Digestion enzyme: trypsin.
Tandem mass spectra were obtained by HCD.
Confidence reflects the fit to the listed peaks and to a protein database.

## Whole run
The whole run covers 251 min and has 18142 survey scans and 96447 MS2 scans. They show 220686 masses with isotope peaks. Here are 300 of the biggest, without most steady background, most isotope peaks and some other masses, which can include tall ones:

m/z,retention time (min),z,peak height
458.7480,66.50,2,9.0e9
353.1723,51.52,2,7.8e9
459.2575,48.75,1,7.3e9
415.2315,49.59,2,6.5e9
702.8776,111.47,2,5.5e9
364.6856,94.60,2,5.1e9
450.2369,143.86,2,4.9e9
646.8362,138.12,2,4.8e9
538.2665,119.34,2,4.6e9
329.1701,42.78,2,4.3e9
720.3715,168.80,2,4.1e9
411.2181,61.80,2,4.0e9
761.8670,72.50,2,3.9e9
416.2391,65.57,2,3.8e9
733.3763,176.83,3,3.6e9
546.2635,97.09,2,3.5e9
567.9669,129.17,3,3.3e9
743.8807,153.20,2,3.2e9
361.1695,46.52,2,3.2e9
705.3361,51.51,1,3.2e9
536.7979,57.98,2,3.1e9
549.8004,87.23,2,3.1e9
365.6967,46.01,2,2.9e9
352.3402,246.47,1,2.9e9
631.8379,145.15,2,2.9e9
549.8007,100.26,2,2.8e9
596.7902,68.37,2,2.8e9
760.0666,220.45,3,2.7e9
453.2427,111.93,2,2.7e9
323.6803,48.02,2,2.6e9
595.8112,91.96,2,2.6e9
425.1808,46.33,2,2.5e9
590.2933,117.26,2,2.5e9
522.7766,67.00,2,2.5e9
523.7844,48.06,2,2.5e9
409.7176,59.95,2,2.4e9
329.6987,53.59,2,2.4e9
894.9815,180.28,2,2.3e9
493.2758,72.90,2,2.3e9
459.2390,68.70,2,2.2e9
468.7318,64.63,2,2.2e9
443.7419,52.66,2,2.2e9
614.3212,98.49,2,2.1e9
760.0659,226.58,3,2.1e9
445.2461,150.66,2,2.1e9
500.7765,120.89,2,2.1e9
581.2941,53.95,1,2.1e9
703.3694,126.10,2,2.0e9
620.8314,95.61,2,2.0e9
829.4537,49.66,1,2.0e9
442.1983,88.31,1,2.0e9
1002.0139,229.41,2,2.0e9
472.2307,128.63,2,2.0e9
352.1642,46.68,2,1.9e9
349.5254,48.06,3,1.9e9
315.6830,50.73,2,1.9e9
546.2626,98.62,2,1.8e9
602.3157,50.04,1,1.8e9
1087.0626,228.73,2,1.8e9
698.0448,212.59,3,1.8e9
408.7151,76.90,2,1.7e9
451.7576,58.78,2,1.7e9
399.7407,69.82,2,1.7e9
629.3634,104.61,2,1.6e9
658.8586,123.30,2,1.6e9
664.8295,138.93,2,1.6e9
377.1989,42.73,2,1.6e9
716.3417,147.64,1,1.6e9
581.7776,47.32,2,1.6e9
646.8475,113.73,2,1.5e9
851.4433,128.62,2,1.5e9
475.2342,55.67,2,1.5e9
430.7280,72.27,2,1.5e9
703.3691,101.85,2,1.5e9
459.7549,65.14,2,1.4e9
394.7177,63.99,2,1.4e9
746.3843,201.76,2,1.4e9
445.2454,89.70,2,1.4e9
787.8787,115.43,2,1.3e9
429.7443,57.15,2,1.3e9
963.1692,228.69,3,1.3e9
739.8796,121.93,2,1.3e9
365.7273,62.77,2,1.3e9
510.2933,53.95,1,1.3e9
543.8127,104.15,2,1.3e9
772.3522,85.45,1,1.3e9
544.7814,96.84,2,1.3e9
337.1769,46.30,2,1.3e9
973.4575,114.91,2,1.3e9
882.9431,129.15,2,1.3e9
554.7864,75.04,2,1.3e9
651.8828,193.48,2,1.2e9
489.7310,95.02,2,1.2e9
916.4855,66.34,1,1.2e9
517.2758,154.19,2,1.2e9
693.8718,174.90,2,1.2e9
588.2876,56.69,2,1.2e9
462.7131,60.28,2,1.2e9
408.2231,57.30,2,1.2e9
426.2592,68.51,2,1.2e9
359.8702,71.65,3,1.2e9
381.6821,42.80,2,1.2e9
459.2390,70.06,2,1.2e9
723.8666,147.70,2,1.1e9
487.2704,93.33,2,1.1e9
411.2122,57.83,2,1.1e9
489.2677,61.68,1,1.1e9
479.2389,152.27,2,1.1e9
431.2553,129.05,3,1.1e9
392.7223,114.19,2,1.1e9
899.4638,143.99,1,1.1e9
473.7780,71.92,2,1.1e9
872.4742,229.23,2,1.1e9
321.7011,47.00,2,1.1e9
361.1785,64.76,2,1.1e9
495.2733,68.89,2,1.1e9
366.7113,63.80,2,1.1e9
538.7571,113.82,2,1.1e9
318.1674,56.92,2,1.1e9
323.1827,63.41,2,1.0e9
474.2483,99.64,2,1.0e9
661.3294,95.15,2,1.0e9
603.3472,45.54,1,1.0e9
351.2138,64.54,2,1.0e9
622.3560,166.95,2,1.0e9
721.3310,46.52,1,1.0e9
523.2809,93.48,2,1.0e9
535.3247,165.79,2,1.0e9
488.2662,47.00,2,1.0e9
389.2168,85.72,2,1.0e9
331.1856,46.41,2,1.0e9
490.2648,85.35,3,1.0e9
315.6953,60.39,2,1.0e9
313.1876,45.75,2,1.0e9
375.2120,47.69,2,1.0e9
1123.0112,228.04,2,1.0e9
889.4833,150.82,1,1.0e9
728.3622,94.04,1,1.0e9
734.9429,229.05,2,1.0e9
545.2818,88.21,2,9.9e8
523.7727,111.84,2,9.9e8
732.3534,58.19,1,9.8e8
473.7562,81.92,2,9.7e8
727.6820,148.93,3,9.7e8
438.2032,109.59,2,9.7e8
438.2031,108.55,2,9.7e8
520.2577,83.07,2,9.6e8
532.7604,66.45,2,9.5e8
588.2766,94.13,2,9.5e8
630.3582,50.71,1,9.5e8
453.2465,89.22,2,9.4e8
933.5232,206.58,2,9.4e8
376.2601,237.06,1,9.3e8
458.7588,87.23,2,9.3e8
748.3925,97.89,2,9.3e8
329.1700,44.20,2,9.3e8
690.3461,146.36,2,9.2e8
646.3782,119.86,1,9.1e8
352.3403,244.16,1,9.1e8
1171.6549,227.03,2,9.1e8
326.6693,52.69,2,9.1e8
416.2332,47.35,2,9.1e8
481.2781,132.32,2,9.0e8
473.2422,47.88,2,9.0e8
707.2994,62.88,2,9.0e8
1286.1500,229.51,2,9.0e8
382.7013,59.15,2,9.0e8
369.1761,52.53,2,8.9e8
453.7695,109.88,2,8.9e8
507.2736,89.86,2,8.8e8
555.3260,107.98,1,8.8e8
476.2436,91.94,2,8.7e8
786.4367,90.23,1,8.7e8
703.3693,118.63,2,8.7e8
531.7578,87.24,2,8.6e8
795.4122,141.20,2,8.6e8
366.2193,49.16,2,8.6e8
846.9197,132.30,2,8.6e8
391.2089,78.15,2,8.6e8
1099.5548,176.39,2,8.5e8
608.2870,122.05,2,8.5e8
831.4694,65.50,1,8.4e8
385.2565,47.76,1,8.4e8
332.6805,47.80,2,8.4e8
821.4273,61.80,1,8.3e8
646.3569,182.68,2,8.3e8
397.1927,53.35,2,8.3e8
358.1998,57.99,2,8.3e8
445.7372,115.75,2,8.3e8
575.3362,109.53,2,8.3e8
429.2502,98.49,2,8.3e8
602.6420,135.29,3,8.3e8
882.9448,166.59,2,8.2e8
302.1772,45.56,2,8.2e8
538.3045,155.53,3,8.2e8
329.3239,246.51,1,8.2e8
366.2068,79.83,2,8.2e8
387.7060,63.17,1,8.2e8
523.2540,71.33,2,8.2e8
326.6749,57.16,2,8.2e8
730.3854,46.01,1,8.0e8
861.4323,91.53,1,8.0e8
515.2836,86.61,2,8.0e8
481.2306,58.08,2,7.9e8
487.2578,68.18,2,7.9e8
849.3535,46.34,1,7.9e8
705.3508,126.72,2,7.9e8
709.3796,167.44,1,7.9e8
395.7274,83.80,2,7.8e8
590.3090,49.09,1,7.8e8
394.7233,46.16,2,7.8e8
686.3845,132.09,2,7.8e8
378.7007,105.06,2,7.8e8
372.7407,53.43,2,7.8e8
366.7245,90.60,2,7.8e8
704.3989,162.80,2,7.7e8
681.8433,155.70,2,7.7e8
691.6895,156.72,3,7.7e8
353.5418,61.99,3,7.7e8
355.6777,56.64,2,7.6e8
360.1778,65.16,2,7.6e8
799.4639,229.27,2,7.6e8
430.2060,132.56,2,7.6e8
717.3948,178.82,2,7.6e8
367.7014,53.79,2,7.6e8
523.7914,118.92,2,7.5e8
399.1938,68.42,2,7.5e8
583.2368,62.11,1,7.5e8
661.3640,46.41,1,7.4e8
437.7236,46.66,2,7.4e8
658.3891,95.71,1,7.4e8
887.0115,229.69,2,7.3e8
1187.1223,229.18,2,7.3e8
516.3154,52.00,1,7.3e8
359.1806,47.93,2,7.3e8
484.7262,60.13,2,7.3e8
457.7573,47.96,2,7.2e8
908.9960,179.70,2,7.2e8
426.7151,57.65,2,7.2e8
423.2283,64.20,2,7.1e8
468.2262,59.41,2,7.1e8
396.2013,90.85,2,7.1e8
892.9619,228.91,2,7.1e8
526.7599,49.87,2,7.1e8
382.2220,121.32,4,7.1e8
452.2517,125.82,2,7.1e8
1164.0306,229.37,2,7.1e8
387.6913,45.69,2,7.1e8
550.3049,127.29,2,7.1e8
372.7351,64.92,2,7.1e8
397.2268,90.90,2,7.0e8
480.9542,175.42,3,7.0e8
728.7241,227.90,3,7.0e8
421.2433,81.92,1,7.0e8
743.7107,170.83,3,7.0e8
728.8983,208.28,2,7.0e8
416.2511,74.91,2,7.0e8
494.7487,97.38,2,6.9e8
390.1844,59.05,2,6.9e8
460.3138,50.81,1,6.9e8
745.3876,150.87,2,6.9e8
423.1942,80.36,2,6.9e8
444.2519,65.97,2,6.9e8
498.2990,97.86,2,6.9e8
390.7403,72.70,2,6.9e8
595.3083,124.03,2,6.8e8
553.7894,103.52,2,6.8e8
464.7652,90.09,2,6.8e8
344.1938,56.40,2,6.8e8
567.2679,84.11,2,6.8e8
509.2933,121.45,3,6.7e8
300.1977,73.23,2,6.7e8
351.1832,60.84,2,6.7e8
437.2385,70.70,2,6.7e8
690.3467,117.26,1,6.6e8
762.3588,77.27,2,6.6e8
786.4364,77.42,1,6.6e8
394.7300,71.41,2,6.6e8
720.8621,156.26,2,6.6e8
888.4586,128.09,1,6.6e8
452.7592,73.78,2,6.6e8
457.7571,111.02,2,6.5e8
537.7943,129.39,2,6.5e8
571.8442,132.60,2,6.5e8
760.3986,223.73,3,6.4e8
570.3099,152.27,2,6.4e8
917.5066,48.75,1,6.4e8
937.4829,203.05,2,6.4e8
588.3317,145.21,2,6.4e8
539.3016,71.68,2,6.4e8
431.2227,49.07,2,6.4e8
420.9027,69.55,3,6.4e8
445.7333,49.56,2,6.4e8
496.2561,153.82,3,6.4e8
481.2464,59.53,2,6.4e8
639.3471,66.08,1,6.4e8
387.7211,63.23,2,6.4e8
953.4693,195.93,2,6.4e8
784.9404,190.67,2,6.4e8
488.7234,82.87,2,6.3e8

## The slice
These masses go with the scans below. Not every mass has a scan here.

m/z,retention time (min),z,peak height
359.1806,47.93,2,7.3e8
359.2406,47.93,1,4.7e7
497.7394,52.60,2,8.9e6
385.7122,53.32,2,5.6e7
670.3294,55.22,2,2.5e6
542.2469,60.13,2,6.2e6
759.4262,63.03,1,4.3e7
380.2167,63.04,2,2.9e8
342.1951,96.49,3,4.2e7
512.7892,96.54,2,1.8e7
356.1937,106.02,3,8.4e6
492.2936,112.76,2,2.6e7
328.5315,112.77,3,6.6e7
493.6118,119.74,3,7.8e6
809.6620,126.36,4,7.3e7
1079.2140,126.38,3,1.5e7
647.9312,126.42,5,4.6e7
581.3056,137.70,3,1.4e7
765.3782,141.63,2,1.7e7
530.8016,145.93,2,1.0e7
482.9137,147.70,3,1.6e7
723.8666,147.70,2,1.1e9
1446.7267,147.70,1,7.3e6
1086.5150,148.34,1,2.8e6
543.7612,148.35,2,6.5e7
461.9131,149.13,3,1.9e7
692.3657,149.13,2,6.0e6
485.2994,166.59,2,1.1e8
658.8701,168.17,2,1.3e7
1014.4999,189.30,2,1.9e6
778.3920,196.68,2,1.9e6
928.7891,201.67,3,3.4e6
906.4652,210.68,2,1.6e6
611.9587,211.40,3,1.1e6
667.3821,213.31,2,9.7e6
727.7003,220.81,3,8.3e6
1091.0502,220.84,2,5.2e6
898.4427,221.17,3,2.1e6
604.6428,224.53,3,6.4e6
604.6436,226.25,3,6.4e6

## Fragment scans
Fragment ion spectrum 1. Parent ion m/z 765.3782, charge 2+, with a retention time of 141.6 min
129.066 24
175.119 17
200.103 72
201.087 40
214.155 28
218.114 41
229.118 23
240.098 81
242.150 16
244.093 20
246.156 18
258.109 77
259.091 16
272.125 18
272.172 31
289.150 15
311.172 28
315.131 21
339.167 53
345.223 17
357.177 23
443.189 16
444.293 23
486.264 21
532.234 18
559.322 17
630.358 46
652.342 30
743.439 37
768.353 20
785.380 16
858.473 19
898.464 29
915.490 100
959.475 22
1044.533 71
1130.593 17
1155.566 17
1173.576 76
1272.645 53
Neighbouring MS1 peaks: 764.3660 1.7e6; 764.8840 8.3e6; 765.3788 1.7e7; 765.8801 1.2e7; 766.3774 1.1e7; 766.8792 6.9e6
Candidate: EQVEEGDIADVVAR, almost certain
Ions assigned: 915.490 [y9] | 240.098 [b2-H2O] | 258.109 [b2] | 1173.576 [y11] | 1044.533 [y10] | 339.167 [b3-H2O] | 1272.645 [y12] | 630.358 [y6] | 743.439 [y7] | 898.464 [y9-NH3] | 444.293 [y4] | 357.177 [b3] | 229.118 [internal-VE] | 858.473 [y8] | 246.156 [y2] | 175.119 [y1] | 345.223 [y3] | 1155.566 [y11-H2O] | 559.322 [y5] | 259.091 [internal-EE]

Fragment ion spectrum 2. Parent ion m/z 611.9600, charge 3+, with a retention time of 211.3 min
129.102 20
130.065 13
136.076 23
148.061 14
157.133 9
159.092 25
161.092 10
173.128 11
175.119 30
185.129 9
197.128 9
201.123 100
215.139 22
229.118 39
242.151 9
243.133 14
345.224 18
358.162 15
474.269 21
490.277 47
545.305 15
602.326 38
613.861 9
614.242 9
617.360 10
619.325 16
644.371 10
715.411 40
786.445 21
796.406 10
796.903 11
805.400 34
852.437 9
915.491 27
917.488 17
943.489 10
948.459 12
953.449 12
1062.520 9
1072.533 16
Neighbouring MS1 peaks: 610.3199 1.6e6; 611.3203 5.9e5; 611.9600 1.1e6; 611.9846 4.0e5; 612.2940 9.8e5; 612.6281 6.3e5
Candidate: DLEADDLM(+15.99)EALQEGLR, almost certain
Ions assigned: 201.123 [a2] | 715.411 [y6] | 229.118 [b2] | 602.326 [y5] | 175.119 [y1] | 915.491 [y8] | 215.139 [internal-LE-CO] | 474.269 [y4] | 786.445 [y7] | 345.224 [y3] | 358.162 [b3] | 243.133 [internal-LE] | 185.129 [internal-AL] | 242.151 [internal-LQ] | 1062.520 [y9] | 157.133 [internal-AL-CO]

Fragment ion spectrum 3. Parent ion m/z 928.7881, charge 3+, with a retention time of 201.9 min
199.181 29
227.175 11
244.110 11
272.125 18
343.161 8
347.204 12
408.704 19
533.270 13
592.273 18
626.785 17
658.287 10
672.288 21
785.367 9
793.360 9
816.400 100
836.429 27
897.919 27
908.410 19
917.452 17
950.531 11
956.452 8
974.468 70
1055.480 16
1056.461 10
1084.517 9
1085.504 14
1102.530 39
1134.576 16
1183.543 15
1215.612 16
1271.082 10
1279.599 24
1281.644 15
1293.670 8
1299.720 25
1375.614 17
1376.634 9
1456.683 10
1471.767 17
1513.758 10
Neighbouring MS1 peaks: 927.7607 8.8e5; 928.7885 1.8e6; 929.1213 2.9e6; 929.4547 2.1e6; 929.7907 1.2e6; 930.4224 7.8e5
Candidate: LLPADSEHSALFQC(+57.02)LQGTPWADTAR, highly likely
Ions assigned: 816.400 [y7] | 974.468 [y9] | 1102.530 [y10] | 199.181 [a2] | 1279.599 [y23++] | 408.704 [y7++] | 917.452 [y8] | 1134.576 [b11] | 1215.612 [y11] | 1281.644 [b12] | 1085.504 [y10-NH3] | 533.270 [y5] | 347.204 [y3] | 227.175 [b2] | 1271.082 [y23-NH3++] | 785.367 [b14++] | 1084.517 [y10-H2O] | 956.452 [y9-H2O]

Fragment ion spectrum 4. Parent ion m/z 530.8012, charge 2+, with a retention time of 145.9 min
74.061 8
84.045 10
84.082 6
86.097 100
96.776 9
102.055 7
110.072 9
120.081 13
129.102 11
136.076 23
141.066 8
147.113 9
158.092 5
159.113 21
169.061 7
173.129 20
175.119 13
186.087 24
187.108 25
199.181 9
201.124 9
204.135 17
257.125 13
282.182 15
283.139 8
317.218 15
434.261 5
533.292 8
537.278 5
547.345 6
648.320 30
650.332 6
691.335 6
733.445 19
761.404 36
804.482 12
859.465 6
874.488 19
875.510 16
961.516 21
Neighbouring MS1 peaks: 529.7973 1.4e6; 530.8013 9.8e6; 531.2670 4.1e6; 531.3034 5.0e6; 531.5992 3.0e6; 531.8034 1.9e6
Candidate: ANAASVLSSLK, highly likely
Ions assigned: 86.097 [immonium L/I] | 186.087 [b2] | 733.445 [y7] | 257.125 [b3] | 804.482 [y8] | 129.102 [y1-H2O] | 147.113 [y1] | 169.061 [b2-NH3] | 547.345 [y5] | 84.082 [immonium K-NH3] | 434.261 [y4] | 158.092 [a2]

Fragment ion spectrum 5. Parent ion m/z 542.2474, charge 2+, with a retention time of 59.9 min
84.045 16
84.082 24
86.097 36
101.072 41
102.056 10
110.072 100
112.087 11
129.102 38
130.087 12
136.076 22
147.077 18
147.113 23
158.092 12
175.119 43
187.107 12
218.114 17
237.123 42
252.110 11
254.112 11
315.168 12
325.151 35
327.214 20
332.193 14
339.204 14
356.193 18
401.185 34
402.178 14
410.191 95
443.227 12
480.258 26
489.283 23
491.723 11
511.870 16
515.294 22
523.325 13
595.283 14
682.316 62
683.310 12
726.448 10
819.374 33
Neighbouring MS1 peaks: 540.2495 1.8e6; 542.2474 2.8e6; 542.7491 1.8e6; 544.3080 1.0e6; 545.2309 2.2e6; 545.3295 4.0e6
Candidate: TYHSDGTFR, almost certain
Ions assigned: 110.072 [immonium H] | 410.191 [y7++] | 682.316 [y6] | 175.119 [y1] | 237.123 [a2] | 401.185 [y7-H2O++] | 819.374 [y7] | 480.258 [y4] | 136.076 [immonium Y] | 595.283 [y5] | 402.178 [b3] | 158.092 [y1-NH3] | 112.087 [immonium R-NH3] | 491.723 [y8++]

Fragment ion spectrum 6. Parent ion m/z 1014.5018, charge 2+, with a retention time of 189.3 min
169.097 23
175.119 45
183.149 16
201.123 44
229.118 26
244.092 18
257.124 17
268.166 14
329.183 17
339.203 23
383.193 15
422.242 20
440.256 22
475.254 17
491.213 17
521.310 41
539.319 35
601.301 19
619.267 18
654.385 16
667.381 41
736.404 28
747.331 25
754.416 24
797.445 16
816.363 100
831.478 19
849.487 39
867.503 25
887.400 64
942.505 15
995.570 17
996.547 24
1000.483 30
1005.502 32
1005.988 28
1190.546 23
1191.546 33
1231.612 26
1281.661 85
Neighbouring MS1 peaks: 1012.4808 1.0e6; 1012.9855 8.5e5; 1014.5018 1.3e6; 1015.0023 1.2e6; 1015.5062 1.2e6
Candidate: DLFDQQPALIAPGGNAYTH, highly likely
Ions assigned: 816.363 [y8] | 1281.661 [y13] | 887.400 [y9] | 201.123 [a2] | 1000.483 [y10] | 1005.988 [p-NH3++] | 229.118 [b2] | 747.331 [b6] | 169.097 [internal-PA] | 339.203 [internal-IAPG] | 619.267 [b5] | 244.092 [internal-DQ] | 257.124 [y2] | 491.213 [b4]

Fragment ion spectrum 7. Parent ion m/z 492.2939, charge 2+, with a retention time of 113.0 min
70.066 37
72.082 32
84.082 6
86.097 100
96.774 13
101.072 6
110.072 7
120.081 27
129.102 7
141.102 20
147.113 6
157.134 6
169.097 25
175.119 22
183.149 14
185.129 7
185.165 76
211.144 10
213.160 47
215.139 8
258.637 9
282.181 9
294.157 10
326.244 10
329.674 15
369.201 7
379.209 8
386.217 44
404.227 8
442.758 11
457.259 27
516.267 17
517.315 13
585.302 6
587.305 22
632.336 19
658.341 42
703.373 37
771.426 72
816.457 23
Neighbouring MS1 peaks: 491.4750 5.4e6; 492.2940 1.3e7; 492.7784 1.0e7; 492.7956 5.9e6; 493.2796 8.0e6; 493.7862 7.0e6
Candidate: VLLAAHFGR, almost certain
Ions assigned: 86.097 [immonium L/I] | 185.165 [a2] | 771.426 [y7] | 213.160 [b2] | 386.217 [y7++] | 658.341 [y6] | 72.082 [immonium V] | 120.081 [immonium F] | 587.305 [y5] | 175.119 [y1] | 516.267 [y4] | 329.674 [y6++] | 442.758 [y8++] | 294.157 [y5++] | 326.244 [b3] | 258.637 [y4++] | 379.209 [y3] | 185.129 [internal-LA] | 110.072 [immonium H] | 157.134 [internal-LA-CO]

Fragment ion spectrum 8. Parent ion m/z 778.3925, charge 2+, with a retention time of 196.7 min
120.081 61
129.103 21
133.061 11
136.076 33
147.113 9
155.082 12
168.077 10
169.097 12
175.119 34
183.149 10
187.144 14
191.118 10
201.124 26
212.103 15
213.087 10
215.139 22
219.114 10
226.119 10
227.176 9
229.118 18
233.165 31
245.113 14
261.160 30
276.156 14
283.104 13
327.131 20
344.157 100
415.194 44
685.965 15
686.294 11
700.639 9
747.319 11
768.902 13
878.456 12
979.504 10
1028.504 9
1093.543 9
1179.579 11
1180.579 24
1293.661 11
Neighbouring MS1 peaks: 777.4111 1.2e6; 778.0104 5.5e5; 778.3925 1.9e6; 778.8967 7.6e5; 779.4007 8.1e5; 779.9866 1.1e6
Candidate: DLFDQQPALIAPGGN, almost certain
Ions assigned: 344.157 [y4] | 120.081 [immonium F] | 415.194 [y5] | 233.165 [internal-LF-CO] | 261.160 [internal-LF] | 201.124 [a2] | 327.131 [y4-NH3] | 229.118 [b2] | 212.103 [internal-PGG] | 169.097 [internal-PA] | 155.082 [internal-PG] | 133.061 [y1] | 226.119 [internal-QP] | 227.176 [internal-LI] | 1028.504 [b9]

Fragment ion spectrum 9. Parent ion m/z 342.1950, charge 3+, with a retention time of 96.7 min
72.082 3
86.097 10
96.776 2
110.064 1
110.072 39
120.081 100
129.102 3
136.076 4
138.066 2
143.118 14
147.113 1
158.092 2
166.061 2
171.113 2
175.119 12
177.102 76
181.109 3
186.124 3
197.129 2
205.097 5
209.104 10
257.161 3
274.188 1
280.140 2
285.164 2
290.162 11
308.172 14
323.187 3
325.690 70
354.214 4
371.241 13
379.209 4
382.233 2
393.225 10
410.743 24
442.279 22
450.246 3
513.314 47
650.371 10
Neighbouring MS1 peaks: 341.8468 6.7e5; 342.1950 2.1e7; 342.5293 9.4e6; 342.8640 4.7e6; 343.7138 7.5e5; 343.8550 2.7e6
Candidate: GFGIHAAPVR, almost certain
Ions assigned: 120.081 [immonium F] | 177.102 [a2] | 325.690 [y6++] | 513.314 [y5] | 110.072 [immonium H] | 410.743 [y8++] | 442.279 [y4] | 143.118 [internal-GI-CO] | 308.172 [internal-GIH] | 371.241 [y3] | 175.119 [y1] | 86.097 [immonium L/I] | 209.104 [internal-HA] | 650.371 [y6] | 393.225 [internal-IHAA] | 205.097 [b2] | 379.209 [internal-GIHA] | 354.214 [y3-NH3] | 72.082 [immonium V] | 181.109 [internal-HA-CO] | 257.161 [y5++] | 186.124 [y3++] | 323.187 [y9+++] | 158.092 [y1-NH3] | 382.233 [y7++] | 197.129 [internal-PV] | 171.113 [internal-GI] | 280.140 [internal-HAA] | 274.188 [y2]

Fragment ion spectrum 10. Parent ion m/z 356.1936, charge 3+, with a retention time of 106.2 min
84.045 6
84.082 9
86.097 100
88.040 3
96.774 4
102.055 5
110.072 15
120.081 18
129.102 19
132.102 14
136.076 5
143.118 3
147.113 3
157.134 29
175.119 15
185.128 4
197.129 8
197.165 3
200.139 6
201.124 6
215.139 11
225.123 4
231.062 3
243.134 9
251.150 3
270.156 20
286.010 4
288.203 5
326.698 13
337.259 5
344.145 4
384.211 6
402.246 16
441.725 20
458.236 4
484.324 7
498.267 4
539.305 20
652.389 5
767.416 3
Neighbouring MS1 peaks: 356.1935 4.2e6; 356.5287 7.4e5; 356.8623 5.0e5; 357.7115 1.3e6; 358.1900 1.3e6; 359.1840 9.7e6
Candidate: ALDDLHNLR, almost certain
Ions assigned: 86.097 [immonium L/I] | 157.134 [a2] | 441.725 [y7++] | 539.305 [y4] | 270.156 [y4++] | 402.246 [y3] | 110.072 [immonium H] | 175.119 [y1] | 326.698 [y5++] | 384.211 [y6++] | 652.389 [y5] | 288.203 [y2] | 498.267 [y8++] | 185.128 [b2] | 344.145 [internal-LDD] | 88.040 [immonium D] | 231.062 [internal-DD] | 251.150 [internal-LH] | 767.416 [y6]

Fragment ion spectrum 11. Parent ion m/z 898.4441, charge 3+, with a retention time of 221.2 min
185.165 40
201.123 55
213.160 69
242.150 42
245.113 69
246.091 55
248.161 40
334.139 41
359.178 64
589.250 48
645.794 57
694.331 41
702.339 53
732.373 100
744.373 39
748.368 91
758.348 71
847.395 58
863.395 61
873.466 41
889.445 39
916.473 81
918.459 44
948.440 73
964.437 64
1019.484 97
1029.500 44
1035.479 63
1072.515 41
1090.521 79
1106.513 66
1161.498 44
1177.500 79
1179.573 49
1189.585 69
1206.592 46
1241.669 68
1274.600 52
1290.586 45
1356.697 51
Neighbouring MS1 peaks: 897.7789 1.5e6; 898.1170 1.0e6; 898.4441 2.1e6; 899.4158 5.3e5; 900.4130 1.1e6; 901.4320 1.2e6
Candidate: NMITGAAQM(+15.99)DGAILVVAATDGPMAQTK picked at isotope +2, more likely than not; alternatively NMITGAAQM(+15.99)DGAILVVAATDGAMPQTK picked at isotope +2, less likely
Ions assigned (first sequence): 732.373 [y7] | 1019.484 [y10] | 1090.521 [y11] | 1177.500 [b12] | 948.440 [y9] | 1189.585 [y12] | 359.178 [b3] | 847.395 [y8] | 246.091 [b2] | 1290.586 [b13] | 242.150 [internal-GAI] | 1072.515 [y11-H2O] | 248.161 [y2]

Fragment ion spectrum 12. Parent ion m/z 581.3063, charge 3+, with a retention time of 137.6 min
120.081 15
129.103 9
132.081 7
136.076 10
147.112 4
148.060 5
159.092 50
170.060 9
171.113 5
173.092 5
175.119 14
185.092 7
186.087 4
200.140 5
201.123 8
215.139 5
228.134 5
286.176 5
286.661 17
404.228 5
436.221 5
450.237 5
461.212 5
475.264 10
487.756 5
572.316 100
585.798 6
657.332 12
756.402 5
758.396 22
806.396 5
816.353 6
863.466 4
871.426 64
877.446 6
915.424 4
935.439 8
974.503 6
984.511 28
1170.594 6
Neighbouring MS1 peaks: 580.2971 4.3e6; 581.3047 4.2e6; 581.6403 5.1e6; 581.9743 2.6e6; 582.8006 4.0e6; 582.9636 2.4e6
Candidate: IRGDGTGVDIWPATQR, almost certain
Ions assigned: 572.316 [y5] | 871.426 [b9] | 159.092 [immonium W] | 984.511 [b10] | 758.396 [y6] | 286.661 [y5++] | 175.119 [y1] | 657.332 [b7] | 475.264 [y4] | 585.798 [b11++] | 1170.594 [b11] | 404.228 [y3] | 806.396 [y15-NH3++] | 756.402 [b8] | 436.221 [b9++] | 173.092 [internal-AT]

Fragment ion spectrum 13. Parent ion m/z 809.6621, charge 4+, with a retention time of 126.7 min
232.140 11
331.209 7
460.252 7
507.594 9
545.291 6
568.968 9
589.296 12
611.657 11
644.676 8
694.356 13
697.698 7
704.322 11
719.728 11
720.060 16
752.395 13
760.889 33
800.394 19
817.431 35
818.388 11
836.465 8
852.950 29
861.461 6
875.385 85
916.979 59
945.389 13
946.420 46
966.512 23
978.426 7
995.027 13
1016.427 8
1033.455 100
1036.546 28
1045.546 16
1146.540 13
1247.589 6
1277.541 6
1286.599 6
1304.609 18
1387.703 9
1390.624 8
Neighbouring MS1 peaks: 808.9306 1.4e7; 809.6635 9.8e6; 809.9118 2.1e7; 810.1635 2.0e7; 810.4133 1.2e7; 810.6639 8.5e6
Candidate: KIEEHAKPISDSNAIAQVGTISAGNDEEVGR, almost certain
Ions assigned: 1033.455 [y10] | 875.385 [y8] | 916.979 [b17++] | 946.420 [y9] | 817.431 [b15++] | 760.889 [b14++] | 852.950 [b16++] | 1036.546 [b20-H2O++] | 966.512 [b18++] | 1304.609 [y13] | 1045.546 [b20++] | 1146.540 [y11] | 995.027 [b19++] | 589.296 [y5] | 232.140 [y2] | 704.322 [y6] | 611.657 [b17+++] | 568.968 [b16+++] | 507.594 [b14+++] | 836.465 [b7] | 644.676 [b18+++] | 1016.427 [y10-NH3] | 460.252 [y4] | 331.209 [y3] | 1286.599 [y13-H2O] | 545.291 [b15+++] | 1247.589 [y12]

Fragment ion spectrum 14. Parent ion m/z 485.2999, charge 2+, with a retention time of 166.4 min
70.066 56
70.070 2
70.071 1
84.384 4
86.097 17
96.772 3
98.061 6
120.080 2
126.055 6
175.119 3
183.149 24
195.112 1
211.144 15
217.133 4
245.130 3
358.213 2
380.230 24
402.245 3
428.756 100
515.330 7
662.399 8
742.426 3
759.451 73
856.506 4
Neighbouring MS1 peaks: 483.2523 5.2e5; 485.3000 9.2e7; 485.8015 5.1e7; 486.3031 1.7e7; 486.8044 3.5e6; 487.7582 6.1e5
Candidate: IPPFLINR, almost certain
Ions assigned: 428.756 [y7++] | 759.451 [y6] | 70.066 [immonium P] | 183.149 [a2] | 380.230 [y6++] | 86.097 [immonium L/I] | 211.144 [b2] | 662.399 [y5] | 515.330 [y4] | 217.133 [internal-PF-CO] | 856.506 [y7] | 245.130 [internal-PF] | 175.119 [y1] | 742.426 [y6-NH3] | 402.245 [y3] | 120.080 [immonium F] | 358.213 [internal-PFL] | 195.112 [internal-PP]

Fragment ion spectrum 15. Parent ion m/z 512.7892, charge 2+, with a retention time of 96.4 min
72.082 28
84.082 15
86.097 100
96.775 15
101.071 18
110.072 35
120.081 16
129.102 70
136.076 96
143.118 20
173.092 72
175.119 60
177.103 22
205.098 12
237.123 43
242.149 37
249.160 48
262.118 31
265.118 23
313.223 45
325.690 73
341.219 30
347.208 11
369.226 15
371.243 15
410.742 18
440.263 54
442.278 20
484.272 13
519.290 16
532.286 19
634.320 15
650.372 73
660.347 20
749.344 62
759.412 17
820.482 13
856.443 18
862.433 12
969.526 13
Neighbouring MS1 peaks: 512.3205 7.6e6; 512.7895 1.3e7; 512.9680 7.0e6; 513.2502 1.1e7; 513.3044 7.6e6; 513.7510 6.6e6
Same neutral mass as scan 9, at another charge and at about the same time. Recurring here: scan 9's b2, y1, y3, y4, y6, y6++ and y8++.
Candidate: GFGIHAAPVR, almost certain
Ions assigned: 86.097 [immonium L/I] | 650.372 [y6] | 325.690 [y6++] | 175.119 [y1] | 110.072 [immonium H] | 262.118 [b3] | 72.082 [immonium V] | 177.103 [a2] | 442.278 [y4] | 410.742 [y8++] | 120.081 [immonium F] | 371.243 [y3] | 484.272 [y9++] | 820.482 [y8] | 205.098 [b2]

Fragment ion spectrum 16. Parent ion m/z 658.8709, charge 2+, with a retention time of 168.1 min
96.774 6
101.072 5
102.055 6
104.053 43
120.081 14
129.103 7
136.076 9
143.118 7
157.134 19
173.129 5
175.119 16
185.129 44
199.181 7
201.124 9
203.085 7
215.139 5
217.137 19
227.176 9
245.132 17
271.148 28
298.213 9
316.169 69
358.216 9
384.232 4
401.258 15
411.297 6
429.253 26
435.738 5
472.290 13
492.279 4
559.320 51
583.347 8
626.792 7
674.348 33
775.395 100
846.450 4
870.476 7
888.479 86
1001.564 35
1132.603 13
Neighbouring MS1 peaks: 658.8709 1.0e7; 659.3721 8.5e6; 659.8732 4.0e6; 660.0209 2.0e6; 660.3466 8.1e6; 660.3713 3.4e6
Candidate: LAMLLTDSPSIR, almost certain
Ions assigned: 775.395 [y7] | 888.479 [y8] | 316.169 [b3] | 559.320 [y5] | 185.129 [b2] | 104.053 [immonium M] | 1001.564 [y9] | 674.348 [y6] | 429.253 [b4] | 217.137 [internal-ML-CO] | 157.134 [a2] | 245.132 [internal-ML] | 175.119 [y1] | 401.258 [a4] | 1132.603 [y10] | 472.290 [y4] | 201.124 [internal-SI] | 358.216 [internal-MLL] | 227.176 [internal-LL] | 203.085 [internal-AM] | 199.181 [internal-LL-CO] | 870.476 [y8-H2O] | 215.139 [internal-LT] | 173.129 [internal-SI-CO] | 435.738 [y8-H2O++] | 492.279 [y9-H2O++]

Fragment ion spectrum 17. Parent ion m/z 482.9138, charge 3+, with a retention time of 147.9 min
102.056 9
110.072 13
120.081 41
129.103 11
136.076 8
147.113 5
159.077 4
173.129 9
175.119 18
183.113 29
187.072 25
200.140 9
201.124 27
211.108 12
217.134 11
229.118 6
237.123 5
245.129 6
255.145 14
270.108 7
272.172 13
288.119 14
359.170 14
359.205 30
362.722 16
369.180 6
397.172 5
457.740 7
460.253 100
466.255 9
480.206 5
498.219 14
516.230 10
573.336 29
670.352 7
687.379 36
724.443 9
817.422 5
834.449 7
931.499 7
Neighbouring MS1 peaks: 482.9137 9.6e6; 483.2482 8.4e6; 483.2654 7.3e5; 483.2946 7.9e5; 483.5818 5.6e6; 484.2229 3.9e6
Candidate: EVGETPFNITSPR, almost certain
Ions assigned: 460.253 [y4] | 120.081 [immonium F] | 687.379 [y6] | 359.205 [y3] | 573.336 [y5] | 201.124 [a2] | 187.072 [internal-GE] | 175.119 [y1] | 359.170 [internal-PFN] | 498.219 [b5-H2O] | 255.145 [y2-NH3] | 288.119 [internal-GET] | 272.172 [y2] | 211.108 [b2-H2O] | 217.134 [internal-PF-CO] | 516.230 [b5] | 102.056 [a1] | 466.255 [y8++] | 834.449 [y7] | 270.108 [internal-GET-H2O] | 457.740 [y8-NH3++] | 931.499 [y8] | 670.352 [y6-NH3] | 229.118 [b2] | 245.129 [internal-PF] | 817.422 [y7-NH3] | 397.172 [b4-H2O] | 159.077 [internal-GE-CO]

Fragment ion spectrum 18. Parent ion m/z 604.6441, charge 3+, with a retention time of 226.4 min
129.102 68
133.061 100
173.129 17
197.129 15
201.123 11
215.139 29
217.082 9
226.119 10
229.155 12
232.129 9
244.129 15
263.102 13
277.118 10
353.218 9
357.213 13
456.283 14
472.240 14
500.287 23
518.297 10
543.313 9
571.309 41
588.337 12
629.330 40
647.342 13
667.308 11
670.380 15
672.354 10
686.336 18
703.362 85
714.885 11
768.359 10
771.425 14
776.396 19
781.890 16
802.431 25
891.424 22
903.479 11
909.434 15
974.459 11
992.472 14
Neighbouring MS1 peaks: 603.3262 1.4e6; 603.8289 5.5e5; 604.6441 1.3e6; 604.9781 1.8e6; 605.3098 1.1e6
Candidate: not identified

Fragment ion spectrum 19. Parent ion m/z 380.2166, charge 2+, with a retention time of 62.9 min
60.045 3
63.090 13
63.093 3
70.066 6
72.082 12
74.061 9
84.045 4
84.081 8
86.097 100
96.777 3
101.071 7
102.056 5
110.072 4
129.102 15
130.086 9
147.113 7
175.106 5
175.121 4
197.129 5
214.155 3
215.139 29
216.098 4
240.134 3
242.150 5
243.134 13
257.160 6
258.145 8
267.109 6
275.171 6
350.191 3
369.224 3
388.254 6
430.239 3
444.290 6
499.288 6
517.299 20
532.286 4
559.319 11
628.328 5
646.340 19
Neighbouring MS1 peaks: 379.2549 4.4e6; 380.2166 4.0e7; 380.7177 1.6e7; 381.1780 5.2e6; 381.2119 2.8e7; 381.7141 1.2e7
Candidate: LEEIGAK, almost certain
Ions assigned: 86.097 [immonium L/I] | 215.139 [a2] | 517.299 [y5] | 646.340 [y6] | 129.102 [y1-H2O] | 243.134 [b2] | 130.086 [y1-NH3] | 258.145 [y3-NH3] | 84.081 [immonium K-NH3] | 147.113 [y1] | 388.254 [y4] | 275.171 [y3] | 257.160 [y3-H2O] | 499.288 [y5-H2O] | 242.150 [internal-IGA] | 102.056 [immonium E] | 628.328 [y6-H2O] | 84.045 [immonium E-H2O]

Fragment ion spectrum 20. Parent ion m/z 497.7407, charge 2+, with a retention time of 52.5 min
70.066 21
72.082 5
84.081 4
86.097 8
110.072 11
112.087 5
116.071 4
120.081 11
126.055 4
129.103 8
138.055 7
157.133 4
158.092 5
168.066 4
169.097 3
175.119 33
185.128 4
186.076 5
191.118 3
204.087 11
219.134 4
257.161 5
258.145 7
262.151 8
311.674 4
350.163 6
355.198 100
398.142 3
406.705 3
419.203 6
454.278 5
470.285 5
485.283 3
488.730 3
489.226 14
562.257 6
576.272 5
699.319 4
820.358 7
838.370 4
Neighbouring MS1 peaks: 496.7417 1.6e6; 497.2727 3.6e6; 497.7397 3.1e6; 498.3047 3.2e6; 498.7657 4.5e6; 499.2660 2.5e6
Candidate: RFDANTDR, highly likely
Ions assigned: 175.119 [y1] | 489.226 [p-NH3++] | 120.081 [immonium F] | 820.358 [b7] | 419.203 [b3] | 576.272 [y5] | 158.092 [y1-NH3] | 112.087 [immonium R-NH3] | 838.370 [y7] | 488.730 [p-H2O++]

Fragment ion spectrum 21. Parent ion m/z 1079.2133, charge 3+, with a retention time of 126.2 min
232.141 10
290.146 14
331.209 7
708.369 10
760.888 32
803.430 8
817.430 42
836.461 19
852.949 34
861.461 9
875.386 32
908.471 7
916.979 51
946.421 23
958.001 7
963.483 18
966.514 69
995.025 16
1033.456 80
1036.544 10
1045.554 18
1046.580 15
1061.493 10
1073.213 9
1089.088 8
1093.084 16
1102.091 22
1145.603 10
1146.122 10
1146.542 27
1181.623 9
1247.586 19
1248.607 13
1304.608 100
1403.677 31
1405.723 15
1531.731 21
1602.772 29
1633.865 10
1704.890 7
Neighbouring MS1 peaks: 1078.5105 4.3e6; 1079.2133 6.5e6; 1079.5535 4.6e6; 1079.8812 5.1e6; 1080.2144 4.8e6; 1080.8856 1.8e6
The same neutral mass as scan 13, at another charge. Shared peaks include that scan's y2, y3, y8, y9, y10, y11, y12 and y13.
Candidate: KIEEHAKPISDSNAIAQVGTISAGNDEEVGR, almost certain
Ions assigned: 1304.608 [y13] | 1033.456 [y10] | 966.514 [b18++] | 916.979 [b17++] | 817.430 [b15++] | 852.949 [b16++] | 875.386 [y8] | 760.888 [b14++] | 1403.677 [y14] | 1602.772 [y16] | 1146.542 [y11] | 946.421 [y9] | 1102.091 [b21++] | 1531.731 [y15] | 1247.586 [y12] | 836.461 [b7] | 1045.554 [b20++] | 995.025 [b19++] | 1093.084 [b21-H2O++] | 708.369 [b6] | 1145.603 [b22++] | 1633.865 [b15] | 1036.544 [b20-H2O++] | 232.141 [y2] | 1073.213 [p-H2O+++] | 908.471 [b17-NH3++] | 1704.890 [b16] | 958.001 [b18-NH3++] | 331.209 [y3]

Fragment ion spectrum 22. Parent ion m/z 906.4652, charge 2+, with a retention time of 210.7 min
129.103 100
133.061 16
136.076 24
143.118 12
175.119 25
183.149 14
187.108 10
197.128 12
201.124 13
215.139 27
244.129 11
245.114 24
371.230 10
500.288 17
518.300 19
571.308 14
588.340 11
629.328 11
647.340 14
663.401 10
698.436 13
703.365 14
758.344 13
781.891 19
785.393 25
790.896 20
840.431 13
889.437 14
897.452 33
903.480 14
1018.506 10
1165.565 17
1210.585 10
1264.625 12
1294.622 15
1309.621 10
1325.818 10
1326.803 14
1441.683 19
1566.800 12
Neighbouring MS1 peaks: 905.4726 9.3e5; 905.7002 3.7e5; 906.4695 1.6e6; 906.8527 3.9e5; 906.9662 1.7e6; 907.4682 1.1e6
Candidate: no confident match

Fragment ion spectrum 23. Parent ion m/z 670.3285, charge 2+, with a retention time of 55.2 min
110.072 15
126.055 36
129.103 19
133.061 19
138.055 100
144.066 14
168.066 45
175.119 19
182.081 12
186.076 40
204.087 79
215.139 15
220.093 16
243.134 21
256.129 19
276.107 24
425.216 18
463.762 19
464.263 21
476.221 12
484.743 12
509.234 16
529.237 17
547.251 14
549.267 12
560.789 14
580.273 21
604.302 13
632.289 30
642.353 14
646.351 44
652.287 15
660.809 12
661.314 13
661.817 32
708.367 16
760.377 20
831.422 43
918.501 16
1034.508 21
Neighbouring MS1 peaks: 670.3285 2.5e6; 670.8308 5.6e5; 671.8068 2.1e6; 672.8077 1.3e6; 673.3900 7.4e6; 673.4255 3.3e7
Candidate: IEEHAKPISDSN, almost certain
Ions assigned: 831.422 [y8] | 661.817 [p-NH3++] | 632.289 [y6] | 243.134 [b2] | 580.273 [b5] | 760.377 [y7] | 133.061 [y1] | 918.501 [b8] | 509.234 [b4] | 708.367 [b6] | 220.093 [y2] | 215.139 [a2] | 110.072 [immonium H] | 560.789 [b10++] | 604.302 [b11++] | 549.267 [y10++] | 484.743 [y9++]

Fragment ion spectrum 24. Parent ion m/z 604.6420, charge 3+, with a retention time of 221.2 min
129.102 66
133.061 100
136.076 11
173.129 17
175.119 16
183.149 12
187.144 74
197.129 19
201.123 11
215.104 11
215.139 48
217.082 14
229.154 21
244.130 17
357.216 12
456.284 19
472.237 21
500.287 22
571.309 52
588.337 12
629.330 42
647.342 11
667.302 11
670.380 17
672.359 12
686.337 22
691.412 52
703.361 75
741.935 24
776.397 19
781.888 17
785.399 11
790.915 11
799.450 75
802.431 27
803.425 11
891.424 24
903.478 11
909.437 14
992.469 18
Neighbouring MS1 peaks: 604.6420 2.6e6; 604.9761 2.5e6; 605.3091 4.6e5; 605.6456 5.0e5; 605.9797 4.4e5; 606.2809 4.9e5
Candidate: EIKFEFDTVDK(+57.02)LDVG, less likely; alternatively EIKFEFDTVDKLD(+57.02)VG, less likely
Ions assigned (first sequence): 703.361 [y6] | 571.309 [y5-NH3] | 215.139 [a2] | 629.330 [b5-H2O] | 802.431 [y7] | 891.424 [b7-H2O] | 686.337 [y6-NH3] | 500.287 [b4-H2O] | 776.397 [b6-H2O] | 992.469 [b8-H2O] | 909.437 [b7] | 588.337 [y5] | 785.399 [y13++] | 903.478 [y8] | 647.342 [b5]

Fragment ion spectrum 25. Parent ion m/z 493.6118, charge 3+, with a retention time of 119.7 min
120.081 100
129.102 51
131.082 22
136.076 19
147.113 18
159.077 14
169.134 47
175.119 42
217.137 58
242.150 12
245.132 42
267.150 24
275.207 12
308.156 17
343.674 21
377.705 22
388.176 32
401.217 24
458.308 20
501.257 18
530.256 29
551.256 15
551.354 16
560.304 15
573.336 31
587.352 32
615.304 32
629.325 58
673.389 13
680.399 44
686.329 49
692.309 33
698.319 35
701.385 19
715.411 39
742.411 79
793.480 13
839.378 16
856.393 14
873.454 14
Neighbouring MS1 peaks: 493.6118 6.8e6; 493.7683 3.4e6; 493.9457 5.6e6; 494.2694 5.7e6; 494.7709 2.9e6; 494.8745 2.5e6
Candidate: RAC(+57.02)LNAIEYLKK, almost certain
Ions assigned: 129.102 [y1-H2O] | 686.329 [b6] | 680.399 [y5] | 388.176 [b3] | 615.304 [b5] | 343.674 [b6++] | 136.076 [immonium Y] | 147.113 [y1] | 501.257 [b4] | 308.156 [b5++] | 551.354 [y4] | 793.480 [y6] | 275.207 [y2]

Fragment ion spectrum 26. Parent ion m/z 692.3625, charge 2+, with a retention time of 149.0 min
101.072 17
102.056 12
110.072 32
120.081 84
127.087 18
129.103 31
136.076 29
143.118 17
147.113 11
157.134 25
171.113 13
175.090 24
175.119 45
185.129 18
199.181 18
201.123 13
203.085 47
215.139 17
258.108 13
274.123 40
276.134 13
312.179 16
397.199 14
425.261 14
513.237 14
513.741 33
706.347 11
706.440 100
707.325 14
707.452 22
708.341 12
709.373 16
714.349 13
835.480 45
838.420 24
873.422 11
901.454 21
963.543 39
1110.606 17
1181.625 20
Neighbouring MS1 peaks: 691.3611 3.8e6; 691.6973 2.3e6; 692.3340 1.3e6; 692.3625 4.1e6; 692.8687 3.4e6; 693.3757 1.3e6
Candidate: AMAFQEPALLHR, almost certain
Ions assigned: 706.440 [y6] | 120.081 [immonium F] | 203.085 [b2] | 835.480 [y7] | 175.119 [y1] | 274.123 [b3] | 963.543 [y8] | 110.072 [immonium H] | 157.134 [internal-AL-CO] | 175.090 [a2] | 185.129 [internal-AL] | 1110.606 [y9] | 101.072 [immonium Q] | 312.179 [y2] | 425.261 [y3] | 258.108 [internal-QE] | 276.134 [internal-FQ] | 102.056 [immonium E]

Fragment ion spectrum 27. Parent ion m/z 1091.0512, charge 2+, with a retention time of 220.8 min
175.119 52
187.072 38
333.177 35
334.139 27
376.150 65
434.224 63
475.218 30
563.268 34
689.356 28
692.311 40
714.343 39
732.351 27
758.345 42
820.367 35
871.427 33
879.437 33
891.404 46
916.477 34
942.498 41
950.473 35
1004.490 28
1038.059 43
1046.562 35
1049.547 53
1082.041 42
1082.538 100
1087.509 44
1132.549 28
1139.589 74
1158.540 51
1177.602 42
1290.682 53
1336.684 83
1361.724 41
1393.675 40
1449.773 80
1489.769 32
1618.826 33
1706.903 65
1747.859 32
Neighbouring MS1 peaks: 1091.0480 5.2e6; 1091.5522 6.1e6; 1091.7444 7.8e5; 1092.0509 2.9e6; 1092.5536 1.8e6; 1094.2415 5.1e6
Candidate: RFEFVAEAVQLAQEETGEK, almost certain
Ions assigned: 1082.538 [p-NH3++] | 434.224 [y4] | 1049.547 [b9] | 1290.682 [b11] | 891.404 [y8] | 1177.602 [b10] | 1082.041 [p-H2O++] | 1361.724 [b12] | 692.311 [y6] | 187.072 [internal-GE] | 820.367 [y7] | 950.473 [b8] | 333.177 [y3] | 563.268 [y5] | 1618.826 [b14] | 879.437 [b7] | 1747.859 [b15] | 1489.769 [b13] | 1132.549 [y10] | 1004.490 [y9]

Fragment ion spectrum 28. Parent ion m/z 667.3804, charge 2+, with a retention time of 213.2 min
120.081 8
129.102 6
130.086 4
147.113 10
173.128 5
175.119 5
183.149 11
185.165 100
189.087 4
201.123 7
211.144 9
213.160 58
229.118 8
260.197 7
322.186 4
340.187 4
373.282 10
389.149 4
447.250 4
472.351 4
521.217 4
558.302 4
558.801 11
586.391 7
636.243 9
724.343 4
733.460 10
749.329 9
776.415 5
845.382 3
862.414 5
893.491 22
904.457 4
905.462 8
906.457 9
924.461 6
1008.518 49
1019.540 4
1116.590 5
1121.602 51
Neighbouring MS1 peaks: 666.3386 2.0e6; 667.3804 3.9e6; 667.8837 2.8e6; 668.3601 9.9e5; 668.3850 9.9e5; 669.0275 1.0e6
Candidate: LVIDC(+57.02)FNVLLK, almost certain
Ions assigned: 185.165 [a2] | 213.160 [b2] | 1121.602 [y9] | 1008.518 [y8] | 893.491 [y7] | 147.113 [y1] | 373.282 [y3] | 733.460 [y6] | 229.118 [internal-ID] | 120.081 [immonium F] | 201.123 [internal-ID-CO] | 260.197 [y2] | 586.391 [y5] | 129.102 [y1-H2O] | 862.414 [b7] | 447.250 [y7++] | 472.351 [y4] | 389.149 [internal-IDC(+57.02)] | 130.086 [y1-NH3] | 521.217 [internal-C(+57.02)FNV] | 845.382 [b7-NH3]

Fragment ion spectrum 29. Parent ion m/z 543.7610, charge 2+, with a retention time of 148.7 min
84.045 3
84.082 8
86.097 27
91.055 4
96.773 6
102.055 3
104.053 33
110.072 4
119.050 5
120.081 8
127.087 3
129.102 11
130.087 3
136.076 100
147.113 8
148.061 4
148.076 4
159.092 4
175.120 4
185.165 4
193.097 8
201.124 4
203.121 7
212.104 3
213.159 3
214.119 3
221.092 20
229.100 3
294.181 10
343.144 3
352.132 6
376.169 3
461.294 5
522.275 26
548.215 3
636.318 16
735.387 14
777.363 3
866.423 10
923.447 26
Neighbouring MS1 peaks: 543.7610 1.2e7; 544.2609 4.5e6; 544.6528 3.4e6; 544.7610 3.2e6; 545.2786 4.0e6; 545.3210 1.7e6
Candidate: YGMVNPMFK, almost certain
Ions assigned: 136.076 [immonium Y] | 104.053 [immonium M] | 522.275 [y4] | 923.447 [y8] | 221.092 [b2] | 636.318 [y5] | 735.387 [y6] | 129.102 [y1-H2O] | 866.423 [y7] | 294.181 [y2] | 193.097 [a2] | 84.082 [immonium K-NH3] | 120.081 [immonium F] | 147.113 [y1] | 352.132 [b3] | 130.087 [y1-NH3] | 376.169 [internal-PMF] | 343.144 [internal-NPM] | 212.104 [internal-NP] | 229.100 [internal-PM] | 214.119 [internal-VN] | 548.215 [b5-NH3]

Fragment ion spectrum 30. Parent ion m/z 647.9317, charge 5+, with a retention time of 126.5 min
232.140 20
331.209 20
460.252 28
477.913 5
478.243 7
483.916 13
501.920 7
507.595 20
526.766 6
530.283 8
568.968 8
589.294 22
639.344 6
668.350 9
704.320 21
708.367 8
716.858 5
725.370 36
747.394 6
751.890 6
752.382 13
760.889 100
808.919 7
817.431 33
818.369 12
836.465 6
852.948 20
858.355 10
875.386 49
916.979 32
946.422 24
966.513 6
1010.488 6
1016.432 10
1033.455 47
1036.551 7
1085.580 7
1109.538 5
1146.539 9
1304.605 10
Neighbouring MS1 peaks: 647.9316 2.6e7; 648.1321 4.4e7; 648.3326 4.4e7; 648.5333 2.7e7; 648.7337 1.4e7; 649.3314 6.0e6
Same neutral mass as scan 13, at another charge and at about the same time. Shared peaks include that scan's y4, y5, y6, y8, y9, y10, y11 and y13.
Candidate: KIEEHAKPISDSNAIAQVGTISAGNDEEVGR, almost certain
Ions assigned: 760.889 [b14++] | 875.386 [y8] | 1033.455 [y10] | 725.370 [b13++] | 817.431 [b15++] | 916.979 [b17++] | 460.252 [y4] | 946.422 [y9] | 589.294 [y5] | 704.320 [y6] | 852.948 [b16++] | 232.140 [y2] | 507.595 [b14+++] | 331.209 [y3] | 752.382 [b14-NH3++] | 483.916 [b13+++] | 818.369 [y7] | 1016.432 [y10-NH3] | 858.355 [y8-NH3] | 1304.605 [y13] | 668.350 [b12++] | 1146.539 [y11] | 568.968 [b16+++] | 708.367 [b6] | 1036.551 [b20-H2O++] | 808.919 [b15-NH3++] | 966.513 [b18++] | 751.890 [b14-H2O++] | 836.465 [b7] | 716.858 [b13-NH3++]

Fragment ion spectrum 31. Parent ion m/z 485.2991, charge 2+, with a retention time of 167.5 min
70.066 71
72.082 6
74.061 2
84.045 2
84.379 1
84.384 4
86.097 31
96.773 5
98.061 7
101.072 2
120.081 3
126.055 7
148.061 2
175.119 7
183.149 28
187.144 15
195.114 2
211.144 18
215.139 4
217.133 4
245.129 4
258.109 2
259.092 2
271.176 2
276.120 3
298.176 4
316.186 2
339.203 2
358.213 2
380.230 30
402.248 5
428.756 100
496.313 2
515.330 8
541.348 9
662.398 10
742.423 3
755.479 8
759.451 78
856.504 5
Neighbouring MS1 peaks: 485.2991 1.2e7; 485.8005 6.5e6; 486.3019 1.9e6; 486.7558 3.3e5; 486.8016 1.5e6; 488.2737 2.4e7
The same precursor as scan 14. Recurring here: scan 14's y1, y3, y4, y5, y6, y6++, y7 and y7++.
Candidate: IPPFLINR, almost certain
Ions assigned: 428.756 [y7++] | 759.451 [y6] | 70.066 [immonium P] | 86.097 [immonium L/I] | 380.230 [y6++] | 183.149 [a2] | 211.144 [b2] | 662.398 [y5] | 515.330 [y4] | 175.119 [y1] | 402.248 [y3] | 856.504 [y7] | 217.133 [internal-PF-CO] | 245.129 [internal-PF] | 120.081 [immonium F] | 742.423 [y6-NH3] | 358.213 [internal-PFL] | 195.114 [internal-PP]

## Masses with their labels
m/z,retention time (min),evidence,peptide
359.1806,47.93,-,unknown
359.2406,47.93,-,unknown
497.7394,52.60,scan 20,RFDANTDR
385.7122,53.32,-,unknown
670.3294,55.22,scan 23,IEEHAKPISDSN
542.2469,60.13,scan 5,TYHSDGTFR
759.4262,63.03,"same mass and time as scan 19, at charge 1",LEEIGAK
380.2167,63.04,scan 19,LEEIGAK
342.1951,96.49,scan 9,GFGIHAAPVR
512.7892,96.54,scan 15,GFGIHAAPVR
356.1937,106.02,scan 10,ALDDLHNLR
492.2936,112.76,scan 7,VLLAAHFGR
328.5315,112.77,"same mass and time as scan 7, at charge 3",VLLAAHFGR
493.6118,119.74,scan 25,RAC(+57.02)LNAIEYLKK
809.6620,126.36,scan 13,KIEEHAKPISDSNAIAQVGTISAGNDEEVGR
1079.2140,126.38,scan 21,KIEEHAKPISDSNAIAQVGTISAGNDEEVGR
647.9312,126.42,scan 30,KIEEHAKPISDSNAIAQVGTISAGNDEEVGR
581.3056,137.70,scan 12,IRGDGTGVDIWPATQR
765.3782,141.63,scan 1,EQVEEGDIADVVAR
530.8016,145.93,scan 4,ANAASVLSSLK
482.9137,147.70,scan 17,EVGETPFNITSPR
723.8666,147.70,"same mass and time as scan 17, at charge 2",EVGETPFNITSPR
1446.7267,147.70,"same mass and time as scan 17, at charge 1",EVGETPFNITSPR
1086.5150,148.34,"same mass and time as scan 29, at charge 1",YGMVNPMFK
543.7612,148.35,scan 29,YGMVNPMFK
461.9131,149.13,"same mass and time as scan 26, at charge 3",AMAFQEPALLHR
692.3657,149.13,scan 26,AMAFQEPALLHR
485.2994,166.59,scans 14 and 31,IPPFLINR
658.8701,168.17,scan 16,LAMLLTDSPSIR
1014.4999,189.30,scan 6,DLFDQQPALIAPGGNAYTH
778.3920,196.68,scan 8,DLFDQQPALIAPGGN
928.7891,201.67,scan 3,LLPADSEHSALFQC(+57.02)LQGTPWADTAR
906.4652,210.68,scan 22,unknown
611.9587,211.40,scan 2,DLEADDLM(+15.99)EALQEGLR
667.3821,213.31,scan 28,LVIDC(+57.02)FNVLLK
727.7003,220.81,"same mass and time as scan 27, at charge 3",RFEFVAEAVQLAQEETGEK
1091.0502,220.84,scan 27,RFEFVAEAVQLAQEETGEK
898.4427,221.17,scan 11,NMITGAAQM(+15.99)DGAILVVAATDGPMAQTK picked at isotope +2 (uncertain)
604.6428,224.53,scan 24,EIKFEFDTVDK(+57.02)LDVG (only a guess)
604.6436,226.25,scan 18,unknown